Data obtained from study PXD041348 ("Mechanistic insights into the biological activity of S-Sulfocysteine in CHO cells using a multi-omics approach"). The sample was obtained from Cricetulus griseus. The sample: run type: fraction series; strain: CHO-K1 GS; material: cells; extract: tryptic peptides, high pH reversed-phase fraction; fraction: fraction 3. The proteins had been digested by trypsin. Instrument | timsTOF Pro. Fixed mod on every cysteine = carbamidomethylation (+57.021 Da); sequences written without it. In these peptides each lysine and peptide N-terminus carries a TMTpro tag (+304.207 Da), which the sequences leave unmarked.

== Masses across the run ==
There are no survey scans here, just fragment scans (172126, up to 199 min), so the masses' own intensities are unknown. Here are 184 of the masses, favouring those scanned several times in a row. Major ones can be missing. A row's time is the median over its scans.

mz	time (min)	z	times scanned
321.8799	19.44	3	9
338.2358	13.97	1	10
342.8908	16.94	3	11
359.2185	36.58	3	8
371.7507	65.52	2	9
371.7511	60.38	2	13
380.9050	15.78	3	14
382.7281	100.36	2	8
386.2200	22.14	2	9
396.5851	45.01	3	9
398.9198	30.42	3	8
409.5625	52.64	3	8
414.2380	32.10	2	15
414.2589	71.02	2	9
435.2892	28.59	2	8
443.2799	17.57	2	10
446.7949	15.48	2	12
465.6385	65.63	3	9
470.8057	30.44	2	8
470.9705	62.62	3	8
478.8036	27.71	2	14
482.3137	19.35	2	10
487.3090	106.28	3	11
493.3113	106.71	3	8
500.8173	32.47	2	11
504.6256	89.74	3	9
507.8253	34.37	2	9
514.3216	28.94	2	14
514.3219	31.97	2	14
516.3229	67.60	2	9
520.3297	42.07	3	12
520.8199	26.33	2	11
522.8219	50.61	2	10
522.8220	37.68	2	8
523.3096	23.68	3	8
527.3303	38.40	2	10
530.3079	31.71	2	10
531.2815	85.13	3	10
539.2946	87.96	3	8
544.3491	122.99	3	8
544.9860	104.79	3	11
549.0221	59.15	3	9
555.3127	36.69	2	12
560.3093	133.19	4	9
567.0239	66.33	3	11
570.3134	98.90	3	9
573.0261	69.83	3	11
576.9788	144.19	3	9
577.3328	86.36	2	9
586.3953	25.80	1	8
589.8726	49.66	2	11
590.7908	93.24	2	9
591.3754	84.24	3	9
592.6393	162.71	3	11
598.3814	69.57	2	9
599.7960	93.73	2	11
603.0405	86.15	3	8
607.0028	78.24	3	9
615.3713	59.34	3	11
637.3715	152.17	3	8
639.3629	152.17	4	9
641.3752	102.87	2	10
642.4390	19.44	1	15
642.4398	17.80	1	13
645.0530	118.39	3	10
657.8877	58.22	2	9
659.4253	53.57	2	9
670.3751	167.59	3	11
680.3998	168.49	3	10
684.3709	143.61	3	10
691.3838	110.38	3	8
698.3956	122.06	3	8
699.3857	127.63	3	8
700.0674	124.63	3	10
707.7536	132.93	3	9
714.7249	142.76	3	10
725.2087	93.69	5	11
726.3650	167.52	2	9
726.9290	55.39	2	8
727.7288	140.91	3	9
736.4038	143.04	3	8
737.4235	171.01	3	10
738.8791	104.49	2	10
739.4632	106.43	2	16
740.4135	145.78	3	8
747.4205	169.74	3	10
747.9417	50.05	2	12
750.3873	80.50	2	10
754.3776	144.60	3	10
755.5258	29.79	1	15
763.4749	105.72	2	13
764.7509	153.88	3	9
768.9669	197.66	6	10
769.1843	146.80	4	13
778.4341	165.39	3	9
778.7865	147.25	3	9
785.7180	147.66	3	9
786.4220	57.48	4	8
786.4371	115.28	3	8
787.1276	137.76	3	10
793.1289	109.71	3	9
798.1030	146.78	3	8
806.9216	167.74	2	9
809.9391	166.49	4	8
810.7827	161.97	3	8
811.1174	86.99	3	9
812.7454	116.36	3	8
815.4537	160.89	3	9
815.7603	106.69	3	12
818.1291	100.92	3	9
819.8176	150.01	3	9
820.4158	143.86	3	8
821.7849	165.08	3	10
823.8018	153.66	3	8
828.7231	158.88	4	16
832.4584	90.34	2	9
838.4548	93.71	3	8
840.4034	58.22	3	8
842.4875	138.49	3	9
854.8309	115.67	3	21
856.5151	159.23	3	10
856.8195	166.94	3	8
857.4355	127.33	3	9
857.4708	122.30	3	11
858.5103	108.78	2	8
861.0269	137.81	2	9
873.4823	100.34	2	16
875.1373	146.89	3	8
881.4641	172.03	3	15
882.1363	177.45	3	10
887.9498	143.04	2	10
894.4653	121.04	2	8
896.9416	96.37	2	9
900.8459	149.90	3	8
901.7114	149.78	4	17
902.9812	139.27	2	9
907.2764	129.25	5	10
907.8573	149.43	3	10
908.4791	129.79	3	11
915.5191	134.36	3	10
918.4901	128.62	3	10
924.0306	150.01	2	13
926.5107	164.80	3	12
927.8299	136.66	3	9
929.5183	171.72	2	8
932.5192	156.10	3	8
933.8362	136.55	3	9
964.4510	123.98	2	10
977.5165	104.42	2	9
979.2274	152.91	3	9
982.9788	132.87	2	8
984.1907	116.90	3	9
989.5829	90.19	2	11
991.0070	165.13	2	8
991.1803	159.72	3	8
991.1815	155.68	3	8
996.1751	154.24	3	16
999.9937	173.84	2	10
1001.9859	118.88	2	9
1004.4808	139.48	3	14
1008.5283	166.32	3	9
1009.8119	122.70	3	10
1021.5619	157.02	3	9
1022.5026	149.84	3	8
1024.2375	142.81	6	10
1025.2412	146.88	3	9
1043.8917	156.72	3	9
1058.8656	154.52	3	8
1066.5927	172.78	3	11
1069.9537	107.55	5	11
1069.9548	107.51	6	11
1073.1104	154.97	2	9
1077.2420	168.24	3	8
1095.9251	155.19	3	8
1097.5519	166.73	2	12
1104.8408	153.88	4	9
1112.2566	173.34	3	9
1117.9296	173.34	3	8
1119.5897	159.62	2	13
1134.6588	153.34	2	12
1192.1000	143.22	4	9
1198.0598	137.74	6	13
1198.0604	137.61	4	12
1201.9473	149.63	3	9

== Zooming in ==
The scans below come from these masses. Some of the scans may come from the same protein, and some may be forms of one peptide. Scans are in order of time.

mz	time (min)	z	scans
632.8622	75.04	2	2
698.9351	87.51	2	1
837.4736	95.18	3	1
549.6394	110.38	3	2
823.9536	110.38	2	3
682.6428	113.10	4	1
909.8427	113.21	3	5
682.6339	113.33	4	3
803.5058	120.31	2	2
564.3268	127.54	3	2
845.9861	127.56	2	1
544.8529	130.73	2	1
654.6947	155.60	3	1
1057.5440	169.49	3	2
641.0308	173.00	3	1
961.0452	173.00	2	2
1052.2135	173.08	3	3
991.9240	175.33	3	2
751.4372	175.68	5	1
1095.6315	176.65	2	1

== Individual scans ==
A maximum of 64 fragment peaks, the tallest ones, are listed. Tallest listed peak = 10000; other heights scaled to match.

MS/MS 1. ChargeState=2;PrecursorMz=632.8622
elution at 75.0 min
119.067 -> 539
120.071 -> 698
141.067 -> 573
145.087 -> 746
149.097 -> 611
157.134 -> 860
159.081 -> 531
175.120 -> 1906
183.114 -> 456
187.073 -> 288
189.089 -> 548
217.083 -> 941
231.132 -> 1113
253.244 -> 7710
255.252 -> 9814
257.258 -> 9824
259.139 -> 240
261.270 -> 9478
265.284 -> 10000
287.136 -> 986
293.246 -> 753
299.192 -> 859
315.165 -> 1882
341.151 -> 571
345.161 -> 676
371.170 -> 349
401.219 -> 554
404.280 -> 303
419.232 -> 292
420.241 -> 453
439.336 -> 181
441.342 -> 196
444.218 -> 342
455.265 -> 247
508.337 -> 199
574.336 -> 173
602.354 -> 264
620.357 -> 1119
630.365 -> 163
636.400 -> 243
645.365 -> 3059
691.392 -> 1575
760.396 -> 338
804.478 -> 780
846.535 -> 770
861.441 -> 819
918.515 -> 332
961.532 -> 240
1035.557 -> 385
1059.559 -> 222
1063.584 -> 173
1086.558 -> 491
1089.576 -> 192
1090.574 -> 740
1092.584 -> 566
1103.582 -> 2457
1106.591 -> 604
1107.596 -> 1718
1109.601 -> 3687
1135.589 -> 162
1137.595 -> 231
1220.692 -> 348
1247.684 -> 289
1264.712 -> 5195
Ions assigned:
y1: 175.120
y5: 574.336
y6: 645.365
y7: 760.396
y8: 861.441
b1: 404.280
b3: 620.357
b4: 691.392
b5: 804.478
b6: 918.515
y2-NH3: 259.139
y4-NH3: 444.218
b3-H2O: 602.354
precursor: 1264.712
Likeliest peptide: VTDALNATR, fairly confident, 90%
Protein: 60 kDa heat shock protein, mitochondrial (HSPD1, P18687)

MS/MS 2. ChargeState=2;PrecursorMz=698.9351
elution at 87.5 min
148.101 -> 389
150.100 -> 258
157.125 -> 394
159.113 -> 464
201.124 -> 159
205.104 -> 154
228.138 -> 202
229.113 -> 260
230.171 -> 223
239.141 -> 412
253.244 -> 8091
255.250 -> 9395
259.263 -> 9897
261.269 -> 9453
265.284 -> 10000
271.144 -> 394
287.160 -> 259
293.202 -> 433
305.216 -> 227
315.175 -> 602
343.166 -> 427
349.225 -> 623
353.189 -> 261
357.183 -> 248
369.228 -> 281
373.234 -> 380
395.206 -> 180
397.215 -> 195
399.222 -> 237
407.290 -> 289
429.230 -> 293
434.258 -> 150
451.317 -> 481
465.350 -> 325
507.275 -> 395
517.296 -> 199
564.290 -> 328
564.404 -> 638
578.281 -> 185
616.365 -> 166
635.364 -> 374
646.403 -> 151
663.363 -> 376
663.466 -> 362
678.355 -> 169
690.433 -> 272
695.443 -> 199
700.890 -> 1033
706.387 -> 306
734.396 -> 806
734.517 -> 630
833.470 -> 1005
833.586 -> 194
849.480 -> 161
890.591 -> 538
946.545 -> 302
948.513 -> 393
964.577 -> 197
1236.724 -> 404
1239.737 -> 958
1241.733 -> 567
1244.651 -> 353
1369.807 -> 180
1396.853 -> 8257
Ions assigned:
y1: 451.317
y2: 564.404
y3: 663.466
y4: 734.517
y5: 833.586
y6: 890.591
b2: 507.275
b3: 564.290
b4: 663.363
b5: 734.396
b6: 833.470
b7: 946.545
a4: 635.364
precursor-NH3++: 690.433
precursor: 1396.853
intact tag: 305.216
Likeliest peptide: SDGVAVLK, leaning, 80% or none of these, doubtful, 20%
Protein: 60 kDa heat shock protein, mitochondrial (HSPD1, P18687), if the peptide is right

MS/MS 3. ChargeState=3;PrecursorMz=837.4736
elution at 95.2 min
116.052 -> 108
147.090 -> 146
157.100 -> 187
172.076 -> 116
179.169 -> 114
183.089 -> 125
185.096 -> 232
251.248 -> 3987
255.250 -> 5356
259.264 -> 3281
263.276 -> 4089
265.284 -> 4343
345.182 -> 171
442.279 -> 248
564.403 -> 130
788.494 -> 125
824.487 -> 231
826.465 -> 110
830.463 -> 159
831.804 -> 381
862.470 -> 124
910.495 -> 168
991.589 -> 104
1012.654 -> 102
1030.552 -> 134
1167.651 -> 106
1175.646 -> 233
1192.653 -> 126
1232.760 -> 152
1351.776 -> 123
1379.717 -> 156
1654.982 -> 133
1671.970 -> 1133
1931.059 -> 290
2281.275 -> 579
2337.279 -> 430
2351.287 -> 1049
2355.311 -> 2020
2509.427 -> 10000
Ions assigned:
y3: 1012.654
b4: 788.494
b11: 1931.059
b12++: 1030.552
precursor-NH3+++: 831.804
Likeliest peptide: QLEITTSEYEKEK, tentative, 50% or none of these, tentative, 50%
Protein: 60 kDa heat shock protein, mitochondrial (HSPD1, P18687), if the peptide is right

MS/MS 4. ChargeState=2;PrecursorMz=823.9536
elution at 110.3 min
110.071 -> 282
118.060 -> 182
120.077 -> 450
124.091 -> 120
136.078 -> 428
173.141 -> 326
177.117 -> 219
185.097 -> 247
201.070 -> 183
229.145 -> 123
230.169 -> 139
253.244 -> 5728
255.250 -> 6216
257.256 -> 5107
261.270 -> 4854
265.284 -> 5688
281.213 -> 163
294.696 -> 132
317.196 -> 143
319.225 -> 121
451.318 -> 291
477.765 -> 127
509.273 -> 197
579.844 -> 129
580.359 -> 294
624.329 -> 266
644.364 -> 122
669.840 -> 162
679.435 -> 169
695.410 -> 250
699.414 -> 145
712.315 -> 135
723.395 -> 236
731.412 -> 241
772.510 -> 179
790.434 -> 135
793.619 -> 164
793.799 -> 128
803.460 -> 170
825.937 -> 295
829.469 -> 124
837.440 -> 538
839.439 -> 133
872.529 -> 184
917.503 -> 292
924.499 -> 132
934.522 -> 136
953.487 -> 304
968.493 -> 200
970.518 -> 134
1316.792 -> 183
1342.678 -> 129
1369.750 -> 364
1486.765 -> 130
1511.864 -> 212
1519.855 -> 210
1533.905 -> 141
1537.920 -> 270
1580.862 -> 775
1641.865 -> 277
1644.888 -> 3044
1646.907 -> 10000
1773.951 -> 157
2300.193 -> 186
Ions assigned:
y1: 451.318
y2: 580.359
y3: 679.435
y5: 924.499
b3: 624.329
b4: 723.395
b5: 837.440
b6: 968.493
precursor: 1646.907
Likeliest peptide: GDFVNMVEK, leaning, 65% or none of these, doubtful, 35%
Protein: 60 kDa heat shock protein, mitochondrial (HSPD1, P18687), if the peptide is right

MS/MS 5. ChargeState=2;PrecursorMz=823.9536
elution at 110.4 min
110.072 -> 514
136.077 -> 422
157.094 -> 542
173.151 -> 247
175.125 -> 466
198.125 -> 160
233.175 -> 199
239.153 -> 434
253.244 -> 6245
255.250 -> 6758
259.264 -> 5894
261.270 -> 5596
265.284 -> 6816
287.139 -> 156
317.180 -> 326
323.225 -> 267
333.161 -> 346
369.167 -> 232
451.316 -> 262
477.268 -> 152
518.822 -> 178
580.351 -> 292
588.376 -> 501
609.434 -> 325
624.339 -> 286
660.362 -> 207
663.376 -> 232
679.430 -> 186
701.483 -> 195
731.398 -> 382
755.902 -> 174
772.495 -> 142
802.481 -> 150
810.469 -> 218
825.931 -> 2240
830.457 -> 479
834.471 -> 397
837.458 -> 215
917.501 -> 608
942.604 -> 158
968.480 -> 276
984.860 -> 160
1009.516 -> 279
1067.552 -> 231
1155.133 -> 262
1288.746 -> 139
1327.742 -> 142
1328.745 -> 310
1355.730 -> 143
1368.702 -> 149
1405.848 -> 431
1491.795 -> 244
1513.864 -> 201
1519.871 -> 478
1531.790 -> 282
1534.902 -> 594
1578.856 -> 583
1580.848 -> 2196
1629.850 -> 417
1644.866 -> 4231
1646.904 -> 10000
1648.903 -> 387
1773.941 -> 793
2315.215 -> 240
Ions assigned:
y1: 451.316
y2: 580.351
y3: 679.430
y4: 810.469
b2: 477.268
b3: 624.339
b5: 837.458
b6: 968.480
b7: 1067.552
precursor: 1646.904
Likeliest peptide: GDFVNMVEK, tentative, 45% or none of these, tentative, 55%
Protein: 60 kDa heat shock protein, mitochondrial (HSPD1, P18687), if the peptide is right

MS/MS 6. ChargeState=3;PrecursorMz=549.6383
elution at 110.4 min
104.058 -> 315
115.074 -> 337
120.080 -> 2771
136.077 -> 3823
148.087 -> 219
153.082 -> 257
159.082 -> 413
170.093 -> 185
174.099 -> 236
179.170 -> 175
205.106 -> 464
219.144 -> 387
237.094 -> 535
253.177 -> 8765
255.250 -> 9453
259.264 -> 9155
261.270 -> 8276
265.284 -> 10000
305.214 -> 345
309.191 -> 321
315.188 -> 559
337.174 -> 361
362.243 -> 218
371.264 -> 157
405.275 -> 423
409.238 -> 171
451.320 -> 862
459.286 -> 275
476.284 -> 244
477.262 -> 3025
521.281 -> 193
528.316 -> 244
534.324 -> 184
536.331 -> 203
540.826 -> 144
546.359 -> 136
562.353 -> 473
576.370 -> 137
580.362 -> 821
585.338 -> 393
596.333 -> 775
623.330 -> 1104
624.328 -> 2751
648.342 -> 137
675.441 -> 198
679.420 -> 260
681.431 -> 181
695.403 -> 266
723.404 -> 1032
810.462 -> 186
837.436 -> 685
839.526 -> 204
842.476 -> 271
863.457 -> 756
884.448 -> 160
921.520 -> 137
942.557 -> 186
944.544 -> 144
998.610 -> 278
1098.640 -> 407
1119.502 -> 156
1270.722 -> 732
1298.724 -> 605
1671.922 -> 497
Ions assigned:
y1: 451.320
y2: 580.362
y3: 679.420
y4: 810.462
b1: 362.243
b2: 477.262
b3: 624.328
b4: 723.404
b5: 837.436
y2-H2O: 562.353
a3: 596.333
a4: 695.403
imm. F: 120.080
intact tag: 305.214
Likeliest peptide: GDFVNMVEK, confident, 99%
Protein: 60 kDa heat shock protein, mitochondrial (HSPD1, P18687)

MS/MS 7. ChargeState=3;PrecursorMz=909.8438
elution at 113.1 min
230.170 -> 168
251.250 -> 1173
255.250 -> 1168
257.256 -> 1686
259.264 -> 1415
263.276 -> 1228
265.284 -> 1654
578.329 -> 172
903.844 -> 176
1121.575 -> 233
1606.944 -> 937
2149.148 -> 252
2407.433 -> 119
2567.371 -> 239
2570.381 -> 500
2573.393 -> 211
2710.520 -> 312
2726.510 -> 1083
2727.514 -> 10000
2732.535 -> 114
Ions assigned:
y7: 1121.575
b2: 578.329
b9: 1606.944
b14: 2149.148
precursor-H2O+++: 903.844
precursor: 2727.514
Likeliest peptide: CIPALDSLKPSNEDQK, tentative, 60% or none of these, tentative, 40%
Protein: 60 kDa heat shock protein, mitochondrial (HSPD1, P18687), if the peptide is right

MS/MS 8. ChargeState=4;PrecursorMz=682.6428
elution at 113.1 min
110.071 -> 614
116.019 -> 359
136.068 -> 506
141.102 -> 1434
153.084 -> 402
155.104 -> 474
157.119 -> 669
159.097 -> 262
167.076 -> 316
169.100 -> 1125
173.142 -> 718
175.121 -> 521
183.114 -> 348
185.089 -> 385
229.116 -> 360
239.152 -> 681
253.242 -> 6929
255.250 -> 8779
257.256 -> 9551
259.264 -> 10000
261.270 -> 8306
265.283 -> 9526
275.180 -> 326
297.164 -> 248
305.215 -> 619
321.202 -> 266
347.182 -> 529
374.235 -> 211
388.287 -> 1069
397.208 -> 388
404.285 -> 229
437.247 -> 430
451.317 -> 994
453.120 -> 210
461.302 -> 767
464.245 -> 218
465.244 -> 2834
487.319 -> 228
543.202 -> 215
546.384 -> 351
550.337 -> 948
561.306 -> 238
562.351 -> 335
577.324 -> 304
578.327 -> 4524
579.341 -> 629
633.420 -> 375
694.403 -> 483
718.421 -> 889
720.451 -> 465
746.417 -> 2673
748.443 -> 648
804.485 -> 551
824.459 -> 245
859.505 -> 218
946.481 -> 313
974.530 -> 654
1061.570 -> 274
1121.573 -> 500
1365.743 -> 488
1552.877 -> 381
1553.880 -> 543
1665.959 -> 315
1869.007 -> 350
Ions assigned:
y1: 451.317
y3: 694.403
y7: 1121.573
y8: 1553.880
y11: 1869.007
b1: 465.244
b2: 578.327
b4: 746.417
b5: 859.505
b6: 974.530
b7: 1061.570
y2-NH3: 562.351
a1: 437.247
a2: 550.337
a4: 718.421
intact tag: 305.215
Likeliest peptide: CIPALDSLKPSNEDQK, fairly confident, 90%
Protein: 60 kDa heat shock protein, mitochondrial (HSPD1, P18687)

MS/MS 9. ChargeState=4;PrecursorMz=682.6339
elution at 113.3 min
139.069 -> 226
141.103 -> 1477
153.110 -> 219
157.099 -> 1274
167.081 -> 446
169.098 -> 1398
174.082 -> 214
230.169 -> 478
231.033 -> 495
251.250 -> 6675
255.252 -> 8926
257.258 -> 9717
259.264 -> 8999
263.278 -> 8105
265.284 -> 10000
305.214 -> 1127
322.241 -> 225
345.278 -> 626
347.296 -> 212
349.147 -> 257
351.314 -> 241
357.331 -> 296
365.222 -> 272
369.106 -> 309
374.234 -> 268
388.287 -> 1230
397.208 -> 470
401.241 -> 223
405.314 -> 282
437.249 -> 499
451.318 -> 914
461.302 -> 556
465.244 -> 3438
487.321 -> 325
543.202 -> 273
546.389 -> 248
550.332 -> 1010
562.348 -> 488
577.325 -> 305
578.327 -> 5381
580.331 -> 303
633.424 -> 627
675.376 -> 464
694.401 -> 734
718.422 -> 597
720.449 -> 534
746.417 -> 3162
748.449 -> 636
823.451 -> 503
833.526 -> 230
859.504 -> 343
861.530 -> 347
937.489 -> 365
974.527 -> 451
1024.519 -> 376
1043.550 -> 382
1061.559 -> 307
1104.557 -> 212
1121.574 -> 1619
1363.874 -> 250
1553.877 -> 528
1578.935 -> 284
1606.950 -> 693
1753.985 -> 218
The same precursor as scan 8 and at about the same time. The peaks in common include scan 8's b4, b5, b6, b7, y1, y3, y7 and y8.
Ions assigned:
y1: 451.318
y3: 694.401
y4: 823.451
y5: 937.489
y6: 1024.519
y7: 1121.574
y8: 1553.877
y10: 1753.985
b1: 465.244
b2: 578.327
b3: 675.376
b4: 746.417
b5: 859.504
b6: 974.527
b7: 1061.559
b9: 1606.950
y2-NH3: 562.348
b7-H2O: 1043.550
a1: 437.249
a2: 550.332
a4: 718.422
int. PALD: 397.208
int. PSNED: 543.202
int. SLK: 633.424
int. DSLK: 748.449
intact tag: 305.214
Likeliest peptide: CIPALDSLKPSNEDQK, confident, 99%
Protein: 60 kDa heat shock protein, mitochondrial (HSPD1, P18687)

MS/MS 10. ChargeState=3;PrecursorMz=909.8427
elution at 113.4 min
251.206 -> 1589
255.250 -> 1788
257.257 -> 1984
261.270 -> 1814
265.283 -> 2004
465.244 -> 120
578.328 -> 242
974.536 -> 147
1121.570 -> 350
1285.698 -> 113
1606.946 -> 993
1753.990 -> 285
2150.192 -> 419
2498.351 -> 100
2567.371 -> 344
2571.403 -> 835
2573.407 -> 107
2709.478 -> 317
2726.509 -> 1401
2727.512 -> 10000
Same neutral mass as scan 9, at another charge and at about the same time. Shared peaks include that scan's b1, b2, b6, b9, y7 and y10.
Ions assigned:
y7: 1121.570
y10: 1753.990
y14: 2150.192
b1: 465.244
b2: 578.328
b6: 974.536
b9: 1606.946
precursor: 2727.512
Likeliest peptide: CIPALDSLKPSNEDQK, fairly confident, 90%
Protein: 60 kDa heat shock protein, mitochondrial (HSPD1, P18687)

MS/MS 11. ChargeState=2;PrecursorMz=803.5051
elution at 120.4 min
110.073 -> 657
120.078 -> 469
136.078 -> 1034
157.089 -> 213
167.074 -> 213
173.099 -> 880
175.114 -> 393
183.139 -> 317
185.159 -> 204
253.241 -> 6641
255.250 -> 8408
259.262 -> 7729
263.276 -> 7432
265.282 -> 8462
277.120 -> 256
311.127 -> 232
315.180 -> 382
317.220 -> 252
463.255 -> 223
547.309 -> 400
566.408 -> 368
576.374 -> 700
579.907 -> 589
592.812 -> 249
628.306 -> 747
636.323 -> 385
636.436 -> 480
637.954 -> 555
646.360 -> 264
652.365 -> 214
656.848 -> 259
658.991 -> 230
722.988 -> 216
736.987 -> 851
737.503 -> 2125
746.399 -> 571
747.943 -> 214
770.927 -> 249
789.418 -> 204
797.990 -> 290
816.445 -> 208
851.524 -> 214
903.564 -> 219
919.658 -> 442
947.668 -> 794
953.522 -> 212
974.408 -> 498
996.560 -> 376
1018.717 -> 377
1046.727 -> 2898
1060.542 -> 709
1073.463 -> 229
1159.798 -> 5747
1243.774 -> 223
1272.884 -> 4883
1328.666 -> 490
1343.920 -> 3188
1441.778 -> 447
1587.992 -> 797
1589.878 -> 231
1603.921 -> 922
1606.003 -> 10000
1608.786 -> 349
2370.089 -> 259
Ions assigned:
b1: 737.503
b4: 1046.727
b5: 1159.798
b6: 1272.884
b7: 1343.920
b8++: 736.987
a3: 919.658
a4: 1018.717
precursor: 1606.003
Likeliest peptide: KPLVIIAED, confident, 98%
Protein: 60 kDa heat shock protein, mitochondrial (HSPD1, P18687)

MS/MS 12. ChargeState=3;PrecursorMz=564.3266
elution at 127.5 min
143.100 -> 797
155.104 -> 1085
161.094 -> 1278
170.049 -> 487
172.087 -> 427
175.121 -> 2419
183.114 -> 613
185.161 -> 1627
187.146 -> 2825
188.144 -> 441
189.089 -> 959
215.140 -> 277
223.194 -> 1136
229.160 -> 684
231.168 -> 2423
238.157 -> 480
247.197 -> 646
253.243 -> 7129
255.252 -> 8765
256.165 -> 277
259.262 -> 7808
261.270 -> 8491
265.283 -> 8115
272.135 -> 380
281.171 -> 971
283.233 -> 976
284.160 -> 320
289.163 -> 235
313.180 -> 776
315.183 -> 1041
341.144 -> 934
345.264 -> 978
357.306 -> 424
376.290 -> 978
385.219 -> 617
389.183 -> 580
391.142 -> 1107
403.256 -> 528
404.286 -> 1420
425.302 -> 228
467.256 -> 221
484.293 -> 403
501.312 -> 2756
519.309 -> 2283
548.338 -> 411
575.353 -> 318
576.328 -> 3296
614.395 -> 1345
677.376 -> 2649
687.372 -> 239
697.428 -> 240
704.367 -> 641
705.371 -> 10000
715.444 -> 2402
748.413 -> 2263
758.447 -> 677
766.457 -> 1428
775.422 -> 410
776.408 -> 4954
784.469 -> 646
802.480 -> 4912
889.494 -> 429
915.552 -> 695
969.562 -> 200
Ions assigned:
y1: 175.121
y2: 289.163
y4: 501.312
y5: 614.395
y6: 715.444
y7: 802.480
y8: 915.552
b1: 404.286
b2: 519.309
b3: 576.328
b4: 705.371
b5: 776.408
b6: 889.494
y2-NH3: 272.135
y3-NH3: 385.219
y4-NH3: 484.293
y6-H2O: 697.428
y7-H2O: 784.469
y9-NH3: 969.562
b4-H2O: 687.372
a1: 376.290
a3: 548.338
a4: 677.376
a5: 748.413
Likeliest peptide: VDGEALSTLVLNR, confident, 99%
Protein: 60 kDa heat shock protein, mitochondrial (HSPD1, P18687)

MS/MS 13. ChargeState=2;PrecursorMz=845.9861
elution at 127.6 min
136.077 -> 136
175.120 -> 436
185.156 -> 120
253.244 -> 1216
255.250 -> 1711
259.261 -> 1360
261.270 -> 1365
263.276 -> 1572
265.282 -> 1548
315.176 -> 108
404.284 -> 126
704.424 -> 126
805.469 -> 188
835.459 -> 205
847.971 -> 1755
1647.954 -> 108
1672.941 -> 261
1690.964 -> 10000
Ions assigned:
y1: 175.120
b1: 404.284
precursor: 1690.964
Likeliest peptide: VDGEALSTLVLNR, tentative, 60% or none of these, tentative, 40%
Protein: 60 kDa heat shock protein, mitochondrial (HSPD1, P18687), if the peptide is right

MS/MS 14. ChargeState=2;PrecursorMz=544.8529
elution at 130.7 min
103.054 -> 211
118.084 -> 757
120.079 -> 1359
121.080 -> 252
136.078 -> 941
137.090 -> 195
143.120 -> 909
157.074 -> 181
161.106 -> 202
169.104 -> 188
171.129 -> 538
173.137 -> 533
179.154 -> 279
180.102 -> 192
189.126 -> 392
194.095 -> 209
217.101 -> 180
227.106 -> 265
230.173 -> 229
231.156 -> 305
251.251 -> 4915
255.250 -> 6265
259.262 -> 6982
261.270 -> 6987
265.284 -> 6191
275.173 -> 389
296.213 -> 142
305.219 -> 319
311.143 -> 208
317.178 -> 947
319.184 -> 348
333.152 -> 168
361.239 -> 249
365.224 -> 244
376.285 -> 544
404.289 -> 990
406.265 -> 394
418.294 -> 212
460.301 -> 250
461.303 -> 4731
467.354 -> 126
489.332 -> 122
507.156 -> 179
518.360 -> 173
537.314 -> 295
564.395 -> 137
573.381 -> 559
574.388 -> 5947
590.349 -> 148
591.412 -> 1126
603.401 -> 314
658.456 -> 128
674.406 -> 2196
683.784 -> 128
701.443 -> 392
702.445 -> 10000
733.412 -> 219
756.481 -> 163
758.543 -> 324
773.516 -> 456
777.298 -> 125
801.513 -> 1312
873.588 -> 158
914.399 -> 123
Ions assigned:
y1: 118.084
y2: 189.126
b2: 461.303
b3: 574.388
b4: 702.445
b5: 801.513
a1: 376.285
a5: 773.516
Likeliest peptide: VGLQVVAV, confident, 99%
Protein: 60 kDa heat shock protein, mitochondrial (HSPD1, P18687)

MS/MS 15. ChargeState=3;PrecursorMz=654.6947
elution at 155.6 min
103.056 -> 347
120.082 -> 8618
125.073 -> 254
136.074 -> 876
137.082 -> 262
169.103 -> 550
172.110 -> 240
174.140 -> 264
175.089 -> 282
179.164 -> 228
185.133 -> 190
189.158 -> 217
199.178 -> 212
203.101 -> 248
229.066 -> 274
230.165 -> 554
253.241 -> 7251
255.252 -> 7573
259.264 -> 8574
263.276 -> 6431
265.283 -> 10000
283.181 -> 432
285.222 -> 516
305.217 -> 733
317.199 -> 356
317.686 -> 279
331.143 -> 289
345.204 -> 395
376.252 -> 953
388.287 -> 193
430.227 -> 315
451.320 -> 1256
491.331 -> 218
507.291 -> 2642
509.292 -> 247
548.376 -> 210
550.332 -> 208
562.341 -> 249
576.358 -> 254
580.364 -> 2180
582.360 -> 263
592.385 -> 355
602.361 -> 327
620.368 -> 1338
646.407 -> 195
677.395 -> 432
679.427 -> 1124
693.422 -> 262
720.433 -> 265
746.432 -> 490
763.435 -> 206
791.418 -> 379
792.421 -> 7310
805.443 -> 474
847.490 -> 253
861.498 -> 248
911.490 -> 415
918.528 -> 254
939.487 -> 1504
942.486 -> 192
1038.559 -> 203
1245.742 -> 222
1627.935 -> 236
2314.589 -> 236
Against scan 6, the neutral mass is about 315.17 Da heavier. Recurring here: scan 6's y1, y2 and y3. Moved by the same mass: scan 6's b2 to 792.421 (b5 here), b3 to 939.487 (b6 here), b4 to 1038.559 (b7 here).
Ions assigned:
y1: 451.320
y2: 580.364
y3: 679.427
b1: 376.252
b2: 507.291
b3: 620.368
b4: 677.395
b5: 792.421
b6: 939.487
b7: 1038.559
y2-H2O: 562.341
b3-H2O: 602.361
a3: 592.385
a6: 911.490
imm. F: 120.082
Likeliest peptide: AMLGDFVNMVEK, confident, 99%
Protein: 60 kDa heat shock protein, mitochondrial (HSPD1, P18687)

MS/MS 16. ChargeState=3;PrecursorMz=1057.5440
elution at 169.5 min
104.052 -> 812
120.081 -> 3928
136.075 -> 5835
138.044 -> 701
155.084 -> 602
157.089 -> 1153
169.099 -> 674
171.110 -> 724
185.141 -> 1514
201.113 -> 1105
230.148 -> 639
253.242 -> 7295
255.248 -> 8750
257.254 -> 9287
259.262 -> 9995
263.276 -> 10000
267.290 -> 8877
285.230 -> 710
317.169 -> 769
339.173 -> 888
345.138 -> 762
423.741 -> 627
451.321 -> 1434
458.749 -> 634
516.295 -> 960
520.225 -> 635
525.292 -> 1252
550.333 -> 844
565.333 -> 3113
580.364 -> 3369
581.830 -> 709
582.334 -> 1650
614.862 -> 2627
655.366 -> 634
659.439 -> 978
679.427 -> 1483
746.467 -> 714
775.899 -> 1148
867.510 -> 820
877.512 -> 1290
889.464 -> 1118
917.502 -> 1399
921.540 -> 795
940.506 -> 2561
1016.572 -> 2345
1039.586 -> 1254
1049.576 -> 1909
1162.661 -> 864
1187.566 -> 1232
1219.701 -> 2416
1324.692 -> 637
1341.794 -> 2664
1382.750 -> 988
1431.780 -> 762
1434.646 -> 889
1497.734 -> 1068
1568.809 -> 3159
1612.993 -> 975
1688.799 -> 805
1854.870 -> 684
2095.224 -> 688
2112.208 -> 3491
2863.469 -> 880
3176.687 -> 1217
Against scan 15, the neutral mass is about 1208.55 Da heavier. Shared peaks include that scan's y1, y2 and y3.
Ions assigned:
y1: 451.321
y2: 580.364
y3: 679.427
y5: 940.506
y6: 1039.586
b3: 659.439
b4: 746.467
b7: 1049.576
b8: 1162.661
b9: 1219.701
b10: 1382.750
b12: 1568.809
imm. M: 104.052
imm. F: 120.081
imm. Y: 136.075
Likeliest peptide: ILQSSSEIGYDAMLGDFVNM(ox)VEK, confident, 99%
Protein: 60 kDa heat shock protein, mitochondrial (HSPD1, P18687)

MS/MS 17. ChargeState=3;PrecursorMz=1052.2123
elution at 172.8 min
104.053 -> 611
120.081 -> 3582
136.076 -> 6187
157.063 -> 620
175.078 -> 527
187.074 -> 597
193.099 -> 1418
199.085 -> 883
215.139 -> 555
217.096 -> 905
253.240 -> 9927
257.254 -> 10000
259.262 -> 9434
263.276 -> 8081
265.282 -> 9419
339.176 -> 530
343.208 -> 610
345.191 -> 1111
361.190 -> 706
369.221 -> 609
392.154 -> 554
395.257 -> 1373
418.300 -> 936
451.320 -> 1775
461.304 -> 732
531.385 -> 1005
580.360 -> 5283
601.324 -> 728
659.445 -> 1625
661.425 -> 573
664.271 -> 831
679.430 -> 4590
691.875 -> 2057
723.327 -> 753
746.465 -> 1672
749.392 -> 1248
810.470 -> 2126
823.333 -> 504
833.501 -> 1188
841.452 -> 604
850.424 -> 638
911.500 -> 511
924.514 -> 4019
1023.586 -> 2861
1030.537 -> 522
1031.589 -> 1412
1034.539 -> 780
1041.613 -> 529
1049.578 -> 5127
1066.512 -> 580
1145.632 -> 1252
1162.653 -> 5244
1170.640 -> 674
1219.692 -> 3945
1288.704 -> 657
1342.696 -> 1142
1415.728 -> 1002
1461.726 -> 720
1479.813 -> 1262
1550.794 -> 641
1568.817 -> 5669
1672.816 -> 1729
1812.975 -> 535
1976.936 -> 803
Compared with scan 16, this peptide measures about 16.00 Da lighter. Shared peaks include scan 16's b4, b7, b8, b9, b12, y1, y2 and y3. Shifted by that mass: scan 16's y5 to 924.514, y6 to 1023.586.
Ions assigned:
y1: 451.320
y2: 580.360
y3: 679.430
y4: 810.470
y5: 924.514
y6: 1023.586
y7: 1170.640
y9: 1342.696
b1: 418.300
b2: 531.385
b3: 659.445
b4: 746.465
b5: 833.501
b7: 1049.578
b8: 1162.653
b9: 1219.692
b12: 1568.817
y3-H2O: 661.425
b7-H2O: 1031.589
b8-NH3: 1145.632
b12-H2O: 1550.794
imm. M: 104.053
imm. F: 120.081
imm. Y: 136.076
Likeliest peptide: ILQSSSEIGYDAMLGDFVNMVEK, confident, 99%
Protein: 60 kDa heat shock protein, mitochondrial (HSPD1, P18687)

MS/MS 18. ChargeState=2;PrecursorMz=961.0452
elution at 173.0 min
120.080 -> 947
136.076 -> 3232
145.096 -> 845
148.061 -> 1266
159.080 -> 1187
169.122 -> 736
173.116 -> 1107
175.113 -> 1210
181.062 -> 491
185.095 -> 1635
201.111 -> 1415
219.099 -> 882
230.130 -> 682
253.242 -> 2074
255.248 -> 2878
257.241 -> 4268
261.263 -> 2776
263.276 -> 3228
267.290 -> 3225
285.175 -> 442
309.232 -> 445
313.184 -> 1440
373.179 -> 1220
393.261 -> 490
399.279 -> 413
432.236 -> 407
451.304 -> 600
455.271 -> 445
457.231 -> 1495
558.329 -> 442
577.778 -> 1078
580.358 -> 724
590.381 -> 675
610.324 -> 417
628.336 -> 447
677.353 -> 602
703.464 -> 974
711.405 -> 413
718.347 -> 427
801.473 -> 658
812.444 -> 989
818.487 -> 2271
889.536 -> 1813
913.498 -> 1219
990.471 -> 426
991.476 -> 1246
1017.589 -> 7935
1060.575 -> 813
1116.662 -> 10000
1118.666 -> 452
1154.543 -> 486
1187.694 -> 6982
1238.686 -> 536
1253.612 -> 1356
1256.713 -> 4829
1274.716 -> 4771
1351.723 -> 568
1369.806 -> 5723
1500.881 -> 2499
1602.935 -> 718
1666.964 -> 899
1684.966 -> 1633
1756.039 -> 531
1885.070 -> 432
Ions assigned:
y1: 148.061
y2: 219.099
b3: 590.381
b4: 703.464
b5: 818.487
b6: 889.536
b8: 1017.589
b9: 1116.662
b10: 1187.694
b11: 1274.716
b13: 1500.881
b11-H2O: 1256.713
b12-H2O: 1369.806
b15-H2O: 1684.966
b16-H2O: 1756.039
Likeliest peptide: TALLDAAGVASLLTTAE, confident, 99%
Protein: 60 kDa heat shock protein, mitochondrial (HSPD1, P18687)

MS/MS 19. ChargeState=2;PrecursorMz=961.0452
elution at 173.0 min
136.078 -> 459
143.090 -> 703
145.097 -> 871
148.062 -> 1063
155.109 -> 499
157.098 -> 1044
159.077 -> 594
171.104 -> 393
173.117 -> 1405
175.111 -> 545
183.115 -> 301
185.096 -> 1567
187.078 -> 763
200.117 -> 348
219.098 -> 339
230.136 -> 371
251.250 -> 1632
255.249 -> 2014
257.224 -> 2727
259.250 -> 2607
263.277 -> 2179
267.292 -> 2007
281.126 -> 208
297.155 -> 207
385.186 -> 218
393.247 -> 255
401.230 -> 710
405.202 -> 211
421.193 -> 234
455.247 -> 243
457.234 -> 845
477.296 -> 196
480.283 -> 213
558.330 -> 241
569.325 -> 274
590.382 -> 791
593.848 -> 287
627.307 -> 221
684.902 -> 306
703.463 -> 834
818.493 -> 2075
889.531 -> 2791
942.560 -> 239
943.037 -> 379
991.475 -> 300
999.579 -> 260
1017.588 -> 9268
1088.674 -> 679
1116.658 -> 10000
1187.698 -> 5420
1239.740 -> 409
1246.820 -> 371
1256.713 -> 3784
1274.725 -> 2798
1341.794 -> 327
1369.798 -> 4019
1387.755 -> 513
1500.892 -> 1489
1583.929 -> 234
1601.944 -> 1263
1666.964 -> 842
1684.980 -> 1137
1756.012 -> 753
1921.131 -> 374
The same precursor as scan 18 and at about the same time. Recurring here: scan 18's b6, b8, b9, b10, b11, b13, y1 and y2.
Ions assigned:
y1: 148.062
y2: 219.098
y4: 421.193
b2: 477.296
b3: 590.382
b4: 703.463
b5: 818.493
b6: 889.531
b8: 1017.588
b9: 1116.658
b10: 1187.698
b11: 1274.725
b13: 1500.892
b14: 1601.944
b7-H2O: 942.560
b8-H2O: 999.579
b11-H2O: 1256.713
b12-H2O: 1369.798
b14-H2O: 1583.929
b15-H2O: 1684.980
b16-H2O: 1756.012
int. GV: 157.098
int. AS: 159.077
Likeliest peptide: TALLDAAGVASLLTTAE, confident, 99%
Protein: 60 kDa heat shock protein, mitochondrial (HSPD1, P18687)

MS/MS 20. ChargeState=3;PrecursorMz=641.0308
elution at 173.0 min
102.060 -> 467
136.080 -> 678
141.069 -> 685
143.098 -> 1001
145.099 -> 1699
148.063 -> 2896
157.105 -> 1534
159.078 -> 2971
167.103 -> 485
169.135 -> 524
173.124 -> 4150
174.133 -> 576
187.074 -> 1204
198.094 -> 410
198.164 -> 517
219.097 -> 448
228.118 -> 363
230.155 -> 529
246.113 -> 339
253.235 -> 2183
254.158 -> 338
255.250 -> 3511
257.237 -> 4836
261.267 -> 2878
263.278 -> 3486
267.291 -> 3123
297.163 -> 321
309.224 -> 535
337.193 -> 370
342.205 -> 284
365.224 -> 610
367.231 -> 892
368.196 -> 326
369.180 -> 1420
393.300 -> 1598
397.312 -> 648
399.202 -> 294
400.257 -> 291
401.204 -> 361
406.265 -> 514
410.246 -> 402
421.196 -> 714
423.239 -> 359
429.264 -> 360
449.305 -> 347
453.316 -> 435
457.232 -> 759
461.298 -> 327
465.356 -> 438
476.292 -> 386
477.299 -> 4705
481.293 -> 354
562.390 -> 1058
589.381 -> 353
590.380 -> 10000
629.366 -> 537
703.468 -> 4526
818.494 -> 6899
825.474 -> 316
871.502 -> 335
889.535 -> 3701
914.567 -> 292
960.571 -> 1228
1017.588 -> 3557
Same neutral mass as scan 18, in a different charge state and at about the same time. Shared peaks include that scan's b3, b4, b5, b6, b8, y1 and y2.
Ions assigned:
y1: 148.063
y2: 219.097
y4: 421.196
b1: 406.265
b2: 477.299
b3: 590.380
b4: 703.468
b5: 818.494
b6: 889.535
b7: 960.571
b8: 1017.588
a2: 449.305
a3: 562.390
int. AS: 159.078
int. LLD: 342.205
Likeliest peptide: TALLDAAGVASLLTTAE, confident, 99%
Protein: 60 kDa heat shock protein, mitochondrial (HSPD1, P18687)

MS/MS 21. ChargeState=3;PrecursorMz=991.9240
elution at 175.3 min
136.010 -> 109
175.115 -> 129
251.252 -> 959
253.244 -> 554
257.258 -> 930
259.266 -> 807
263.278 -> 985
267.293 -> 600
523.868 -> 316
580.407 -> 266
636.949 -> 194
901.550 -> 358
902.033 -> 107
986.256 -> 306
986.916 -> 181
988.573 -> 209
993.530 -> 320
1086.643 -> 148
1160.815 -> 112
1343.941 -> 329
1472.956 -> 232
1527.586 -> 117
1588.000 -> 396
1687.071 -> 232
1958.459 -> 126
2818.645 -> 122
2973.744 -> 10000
Ions assigned:
b4++: 523.868
b5++: 580.407
b6++: 636.949
b7: 1343.941
b9: 1588.000
b10: 1687.071
b11++: 901.550
b15++: 1086.643
precursor-NH3+++: 986.256
precursor: 2973.744
Likeliest peptide: KPLVIIAEDVDGEALSTLVLNR, fairly confident, 90%
Protein: 60 kDa heat shock protein, mitochondrial (HSPD1, P18687)

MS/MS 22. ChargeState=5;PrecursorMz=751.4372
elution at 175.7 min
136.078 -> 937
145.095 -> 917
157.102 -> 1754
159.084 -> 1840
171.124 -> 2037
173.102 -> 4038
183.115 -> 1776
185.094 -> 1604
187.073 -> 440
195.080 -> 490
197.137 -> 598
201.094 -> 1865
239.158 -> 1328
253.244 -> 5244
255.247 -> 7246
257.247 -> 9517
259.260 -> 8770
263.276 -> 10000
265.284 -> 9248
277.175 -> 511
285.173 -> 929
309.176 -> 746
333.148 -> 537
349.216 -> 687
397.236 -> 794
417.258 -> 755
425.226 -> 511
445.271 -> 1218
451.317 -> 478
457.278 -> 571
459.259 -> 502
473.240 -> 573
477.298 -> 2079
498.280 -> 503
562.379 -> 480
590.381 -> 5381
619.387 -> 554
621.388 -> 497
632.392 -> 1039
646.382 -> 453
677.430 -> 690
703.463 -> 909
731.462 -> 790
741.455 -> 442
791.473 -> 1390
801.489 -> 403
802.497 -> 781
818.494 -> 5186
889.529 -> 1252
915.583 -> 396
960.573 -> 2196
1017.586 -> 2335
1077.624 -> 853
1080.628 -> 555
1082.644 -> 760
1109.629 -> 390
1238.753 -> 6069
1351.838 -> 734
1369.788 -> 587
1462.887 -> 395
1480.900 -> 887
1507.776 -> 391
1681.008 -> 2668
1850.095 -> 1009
Against scan 18, the neutral mass is about 1832.07 Da heavier. The peaks in common include scan 18's b3, b4, b5, b6 and b8.
Ions assigned:
y1: 451.317
y5: 1238.753
y6: 1351.838
y7: 1480.900
y8++: 791.473
y9: 1681.008
b2: 477.298
b3: 590.381
b4: 703.463
b5: 818.494
b6: 889.529
b7: 960.573
b8: 1017.586
y7-H2O: 1462.887
b12-H2O: 1369.788
a3: 562.379
Likeliest peptide: TALLDAAGVASLLTTAEAVVTEIPKEEK, fairly confident, 90%
Protein: 60 kDa heat shock protein, mitochondrial (HSPD1, P18687)

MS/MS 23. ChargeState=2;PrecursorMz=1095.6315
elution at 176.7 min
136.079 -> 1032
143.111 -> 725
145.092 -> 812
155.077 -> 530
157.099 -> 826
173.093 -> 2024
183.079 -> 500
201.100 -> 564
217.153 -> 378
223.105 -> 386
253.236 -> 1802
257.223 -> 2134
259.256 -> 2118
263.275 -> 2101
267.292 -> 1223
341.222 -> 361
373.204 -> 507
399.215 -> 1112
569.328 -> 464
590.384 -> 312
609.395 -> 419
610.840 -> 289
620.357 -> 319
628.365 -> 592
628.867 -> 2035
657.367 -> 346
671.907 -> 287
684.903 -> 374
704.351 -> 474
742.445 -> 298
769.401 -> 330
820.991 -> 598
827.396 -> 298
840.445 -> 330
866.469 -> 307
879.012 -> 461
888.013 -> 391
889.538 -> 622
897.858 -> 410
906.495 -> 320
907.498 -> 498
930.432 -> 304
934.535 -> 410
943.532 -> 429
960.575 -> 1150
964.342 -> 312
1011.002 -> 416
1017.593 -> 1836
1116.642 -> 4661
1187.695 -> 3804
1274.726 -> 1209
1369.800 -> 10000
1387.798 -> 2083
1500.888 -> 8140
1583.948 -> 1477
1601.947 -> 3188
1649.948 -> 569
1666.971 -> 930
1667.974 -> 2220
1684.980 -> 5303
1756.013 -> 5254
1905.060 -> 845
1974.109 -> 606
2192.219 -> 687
Relative to scan 18, this peptide measures about 269.17 Da heavier. Shared peaks include scan 18's b3, b6, b8, b9, b10, b11 and b13.
Ions assigned:
y2: 217.153
b3: 590.384
b6: 889.538
b7: 960.575
b8: 1017.593
b9: 1116.642
b10: 1187.695
b11: 1274.726
b12: 1387.798
b13: 1500.888
b14: 1601.947
b18: 1974.109
b12-H2O: 1369.800
b14-H2O: 1583.948
b15-H2O: 1684.980
b16-H2O: 1756.013
int. GV: 157.099
int. TA: 173.093
Likeliest peptide: TALLDAAGVASLLTTAEAVV, confident, 99%
Protein: 60 kDa heat shock protein, mitochondrial (HSPD1, P18687)

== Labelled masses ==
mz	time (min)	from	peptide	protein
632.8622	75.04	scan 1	VTDALNATR	HSPD1
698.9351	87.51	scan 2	SDGVAVLK (uncertain)	HSPD1, if the peptide is right
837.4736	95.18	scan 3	QLEITTSEYEKEK (uncertain)	HSPD1, if the peptide is right
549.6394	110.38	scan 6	GDFVNMVEK	HSPD1
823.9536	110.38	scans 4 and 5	GDFVNMVEK (uncertain)	HSPD1, if the peptide is right
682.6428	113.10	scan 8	CIPALDSLKPSNEDQK	HSPD1
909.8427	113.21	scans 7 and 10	CIPALDSLKPSNEDQK	HSPD1
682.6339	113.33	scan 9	CIPALDSLKPSNEDQK	HSPD1
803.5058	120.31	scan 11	KPLVIIAED	HSPD1
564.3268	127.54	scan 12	VDGEALSTLVLNR	HSPD1
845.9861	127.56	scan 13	VDGEALSTLVLNR (uncertain)	HSPD1, if the peptide is right
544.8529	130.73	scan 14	VGLQVVAV	HSPD1
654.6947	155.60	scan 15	AMLGDFVNMVEK	HSPD1
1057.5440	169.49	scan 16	ILQSSSEIGYDAMLGDFVNM(ox)VEK	HSPD1
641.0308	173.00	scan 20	TALLDAAGVASLLTTAE	HSPD1
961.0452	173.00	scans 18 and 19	TALLDAAGVASLLTTAE	HSPD1
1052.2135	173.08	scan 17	ILQSSSEIGYDAMLGDFVNMVEK	HSPD1
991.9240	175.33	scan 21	KPLVIIAEDVDGEALSTLVLNR	HSPD1
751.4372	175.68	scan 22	TALLDAAGVASLLTTAEAVVTEIPKEEK	HSPD1
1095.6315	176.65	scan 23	TALLDAAGVASLLTTAEAVV	HSPD1

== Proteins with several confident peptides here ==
- Scans 1, 6, 8, 9, 10, 11, 12, 14, 15, 16, 17, 18, 19, 20, 21, 22 and 23: 12 peptides of 60 kDa heat shock protein, mitochondrial (HSPD1, P18687). These scans cover residues 269-290, 293-300, 421-429, 447-462, 494-516 and 527-554 of its 573 residues. Scans 2, 3, 4, 5, 7 and 13 may belong here too.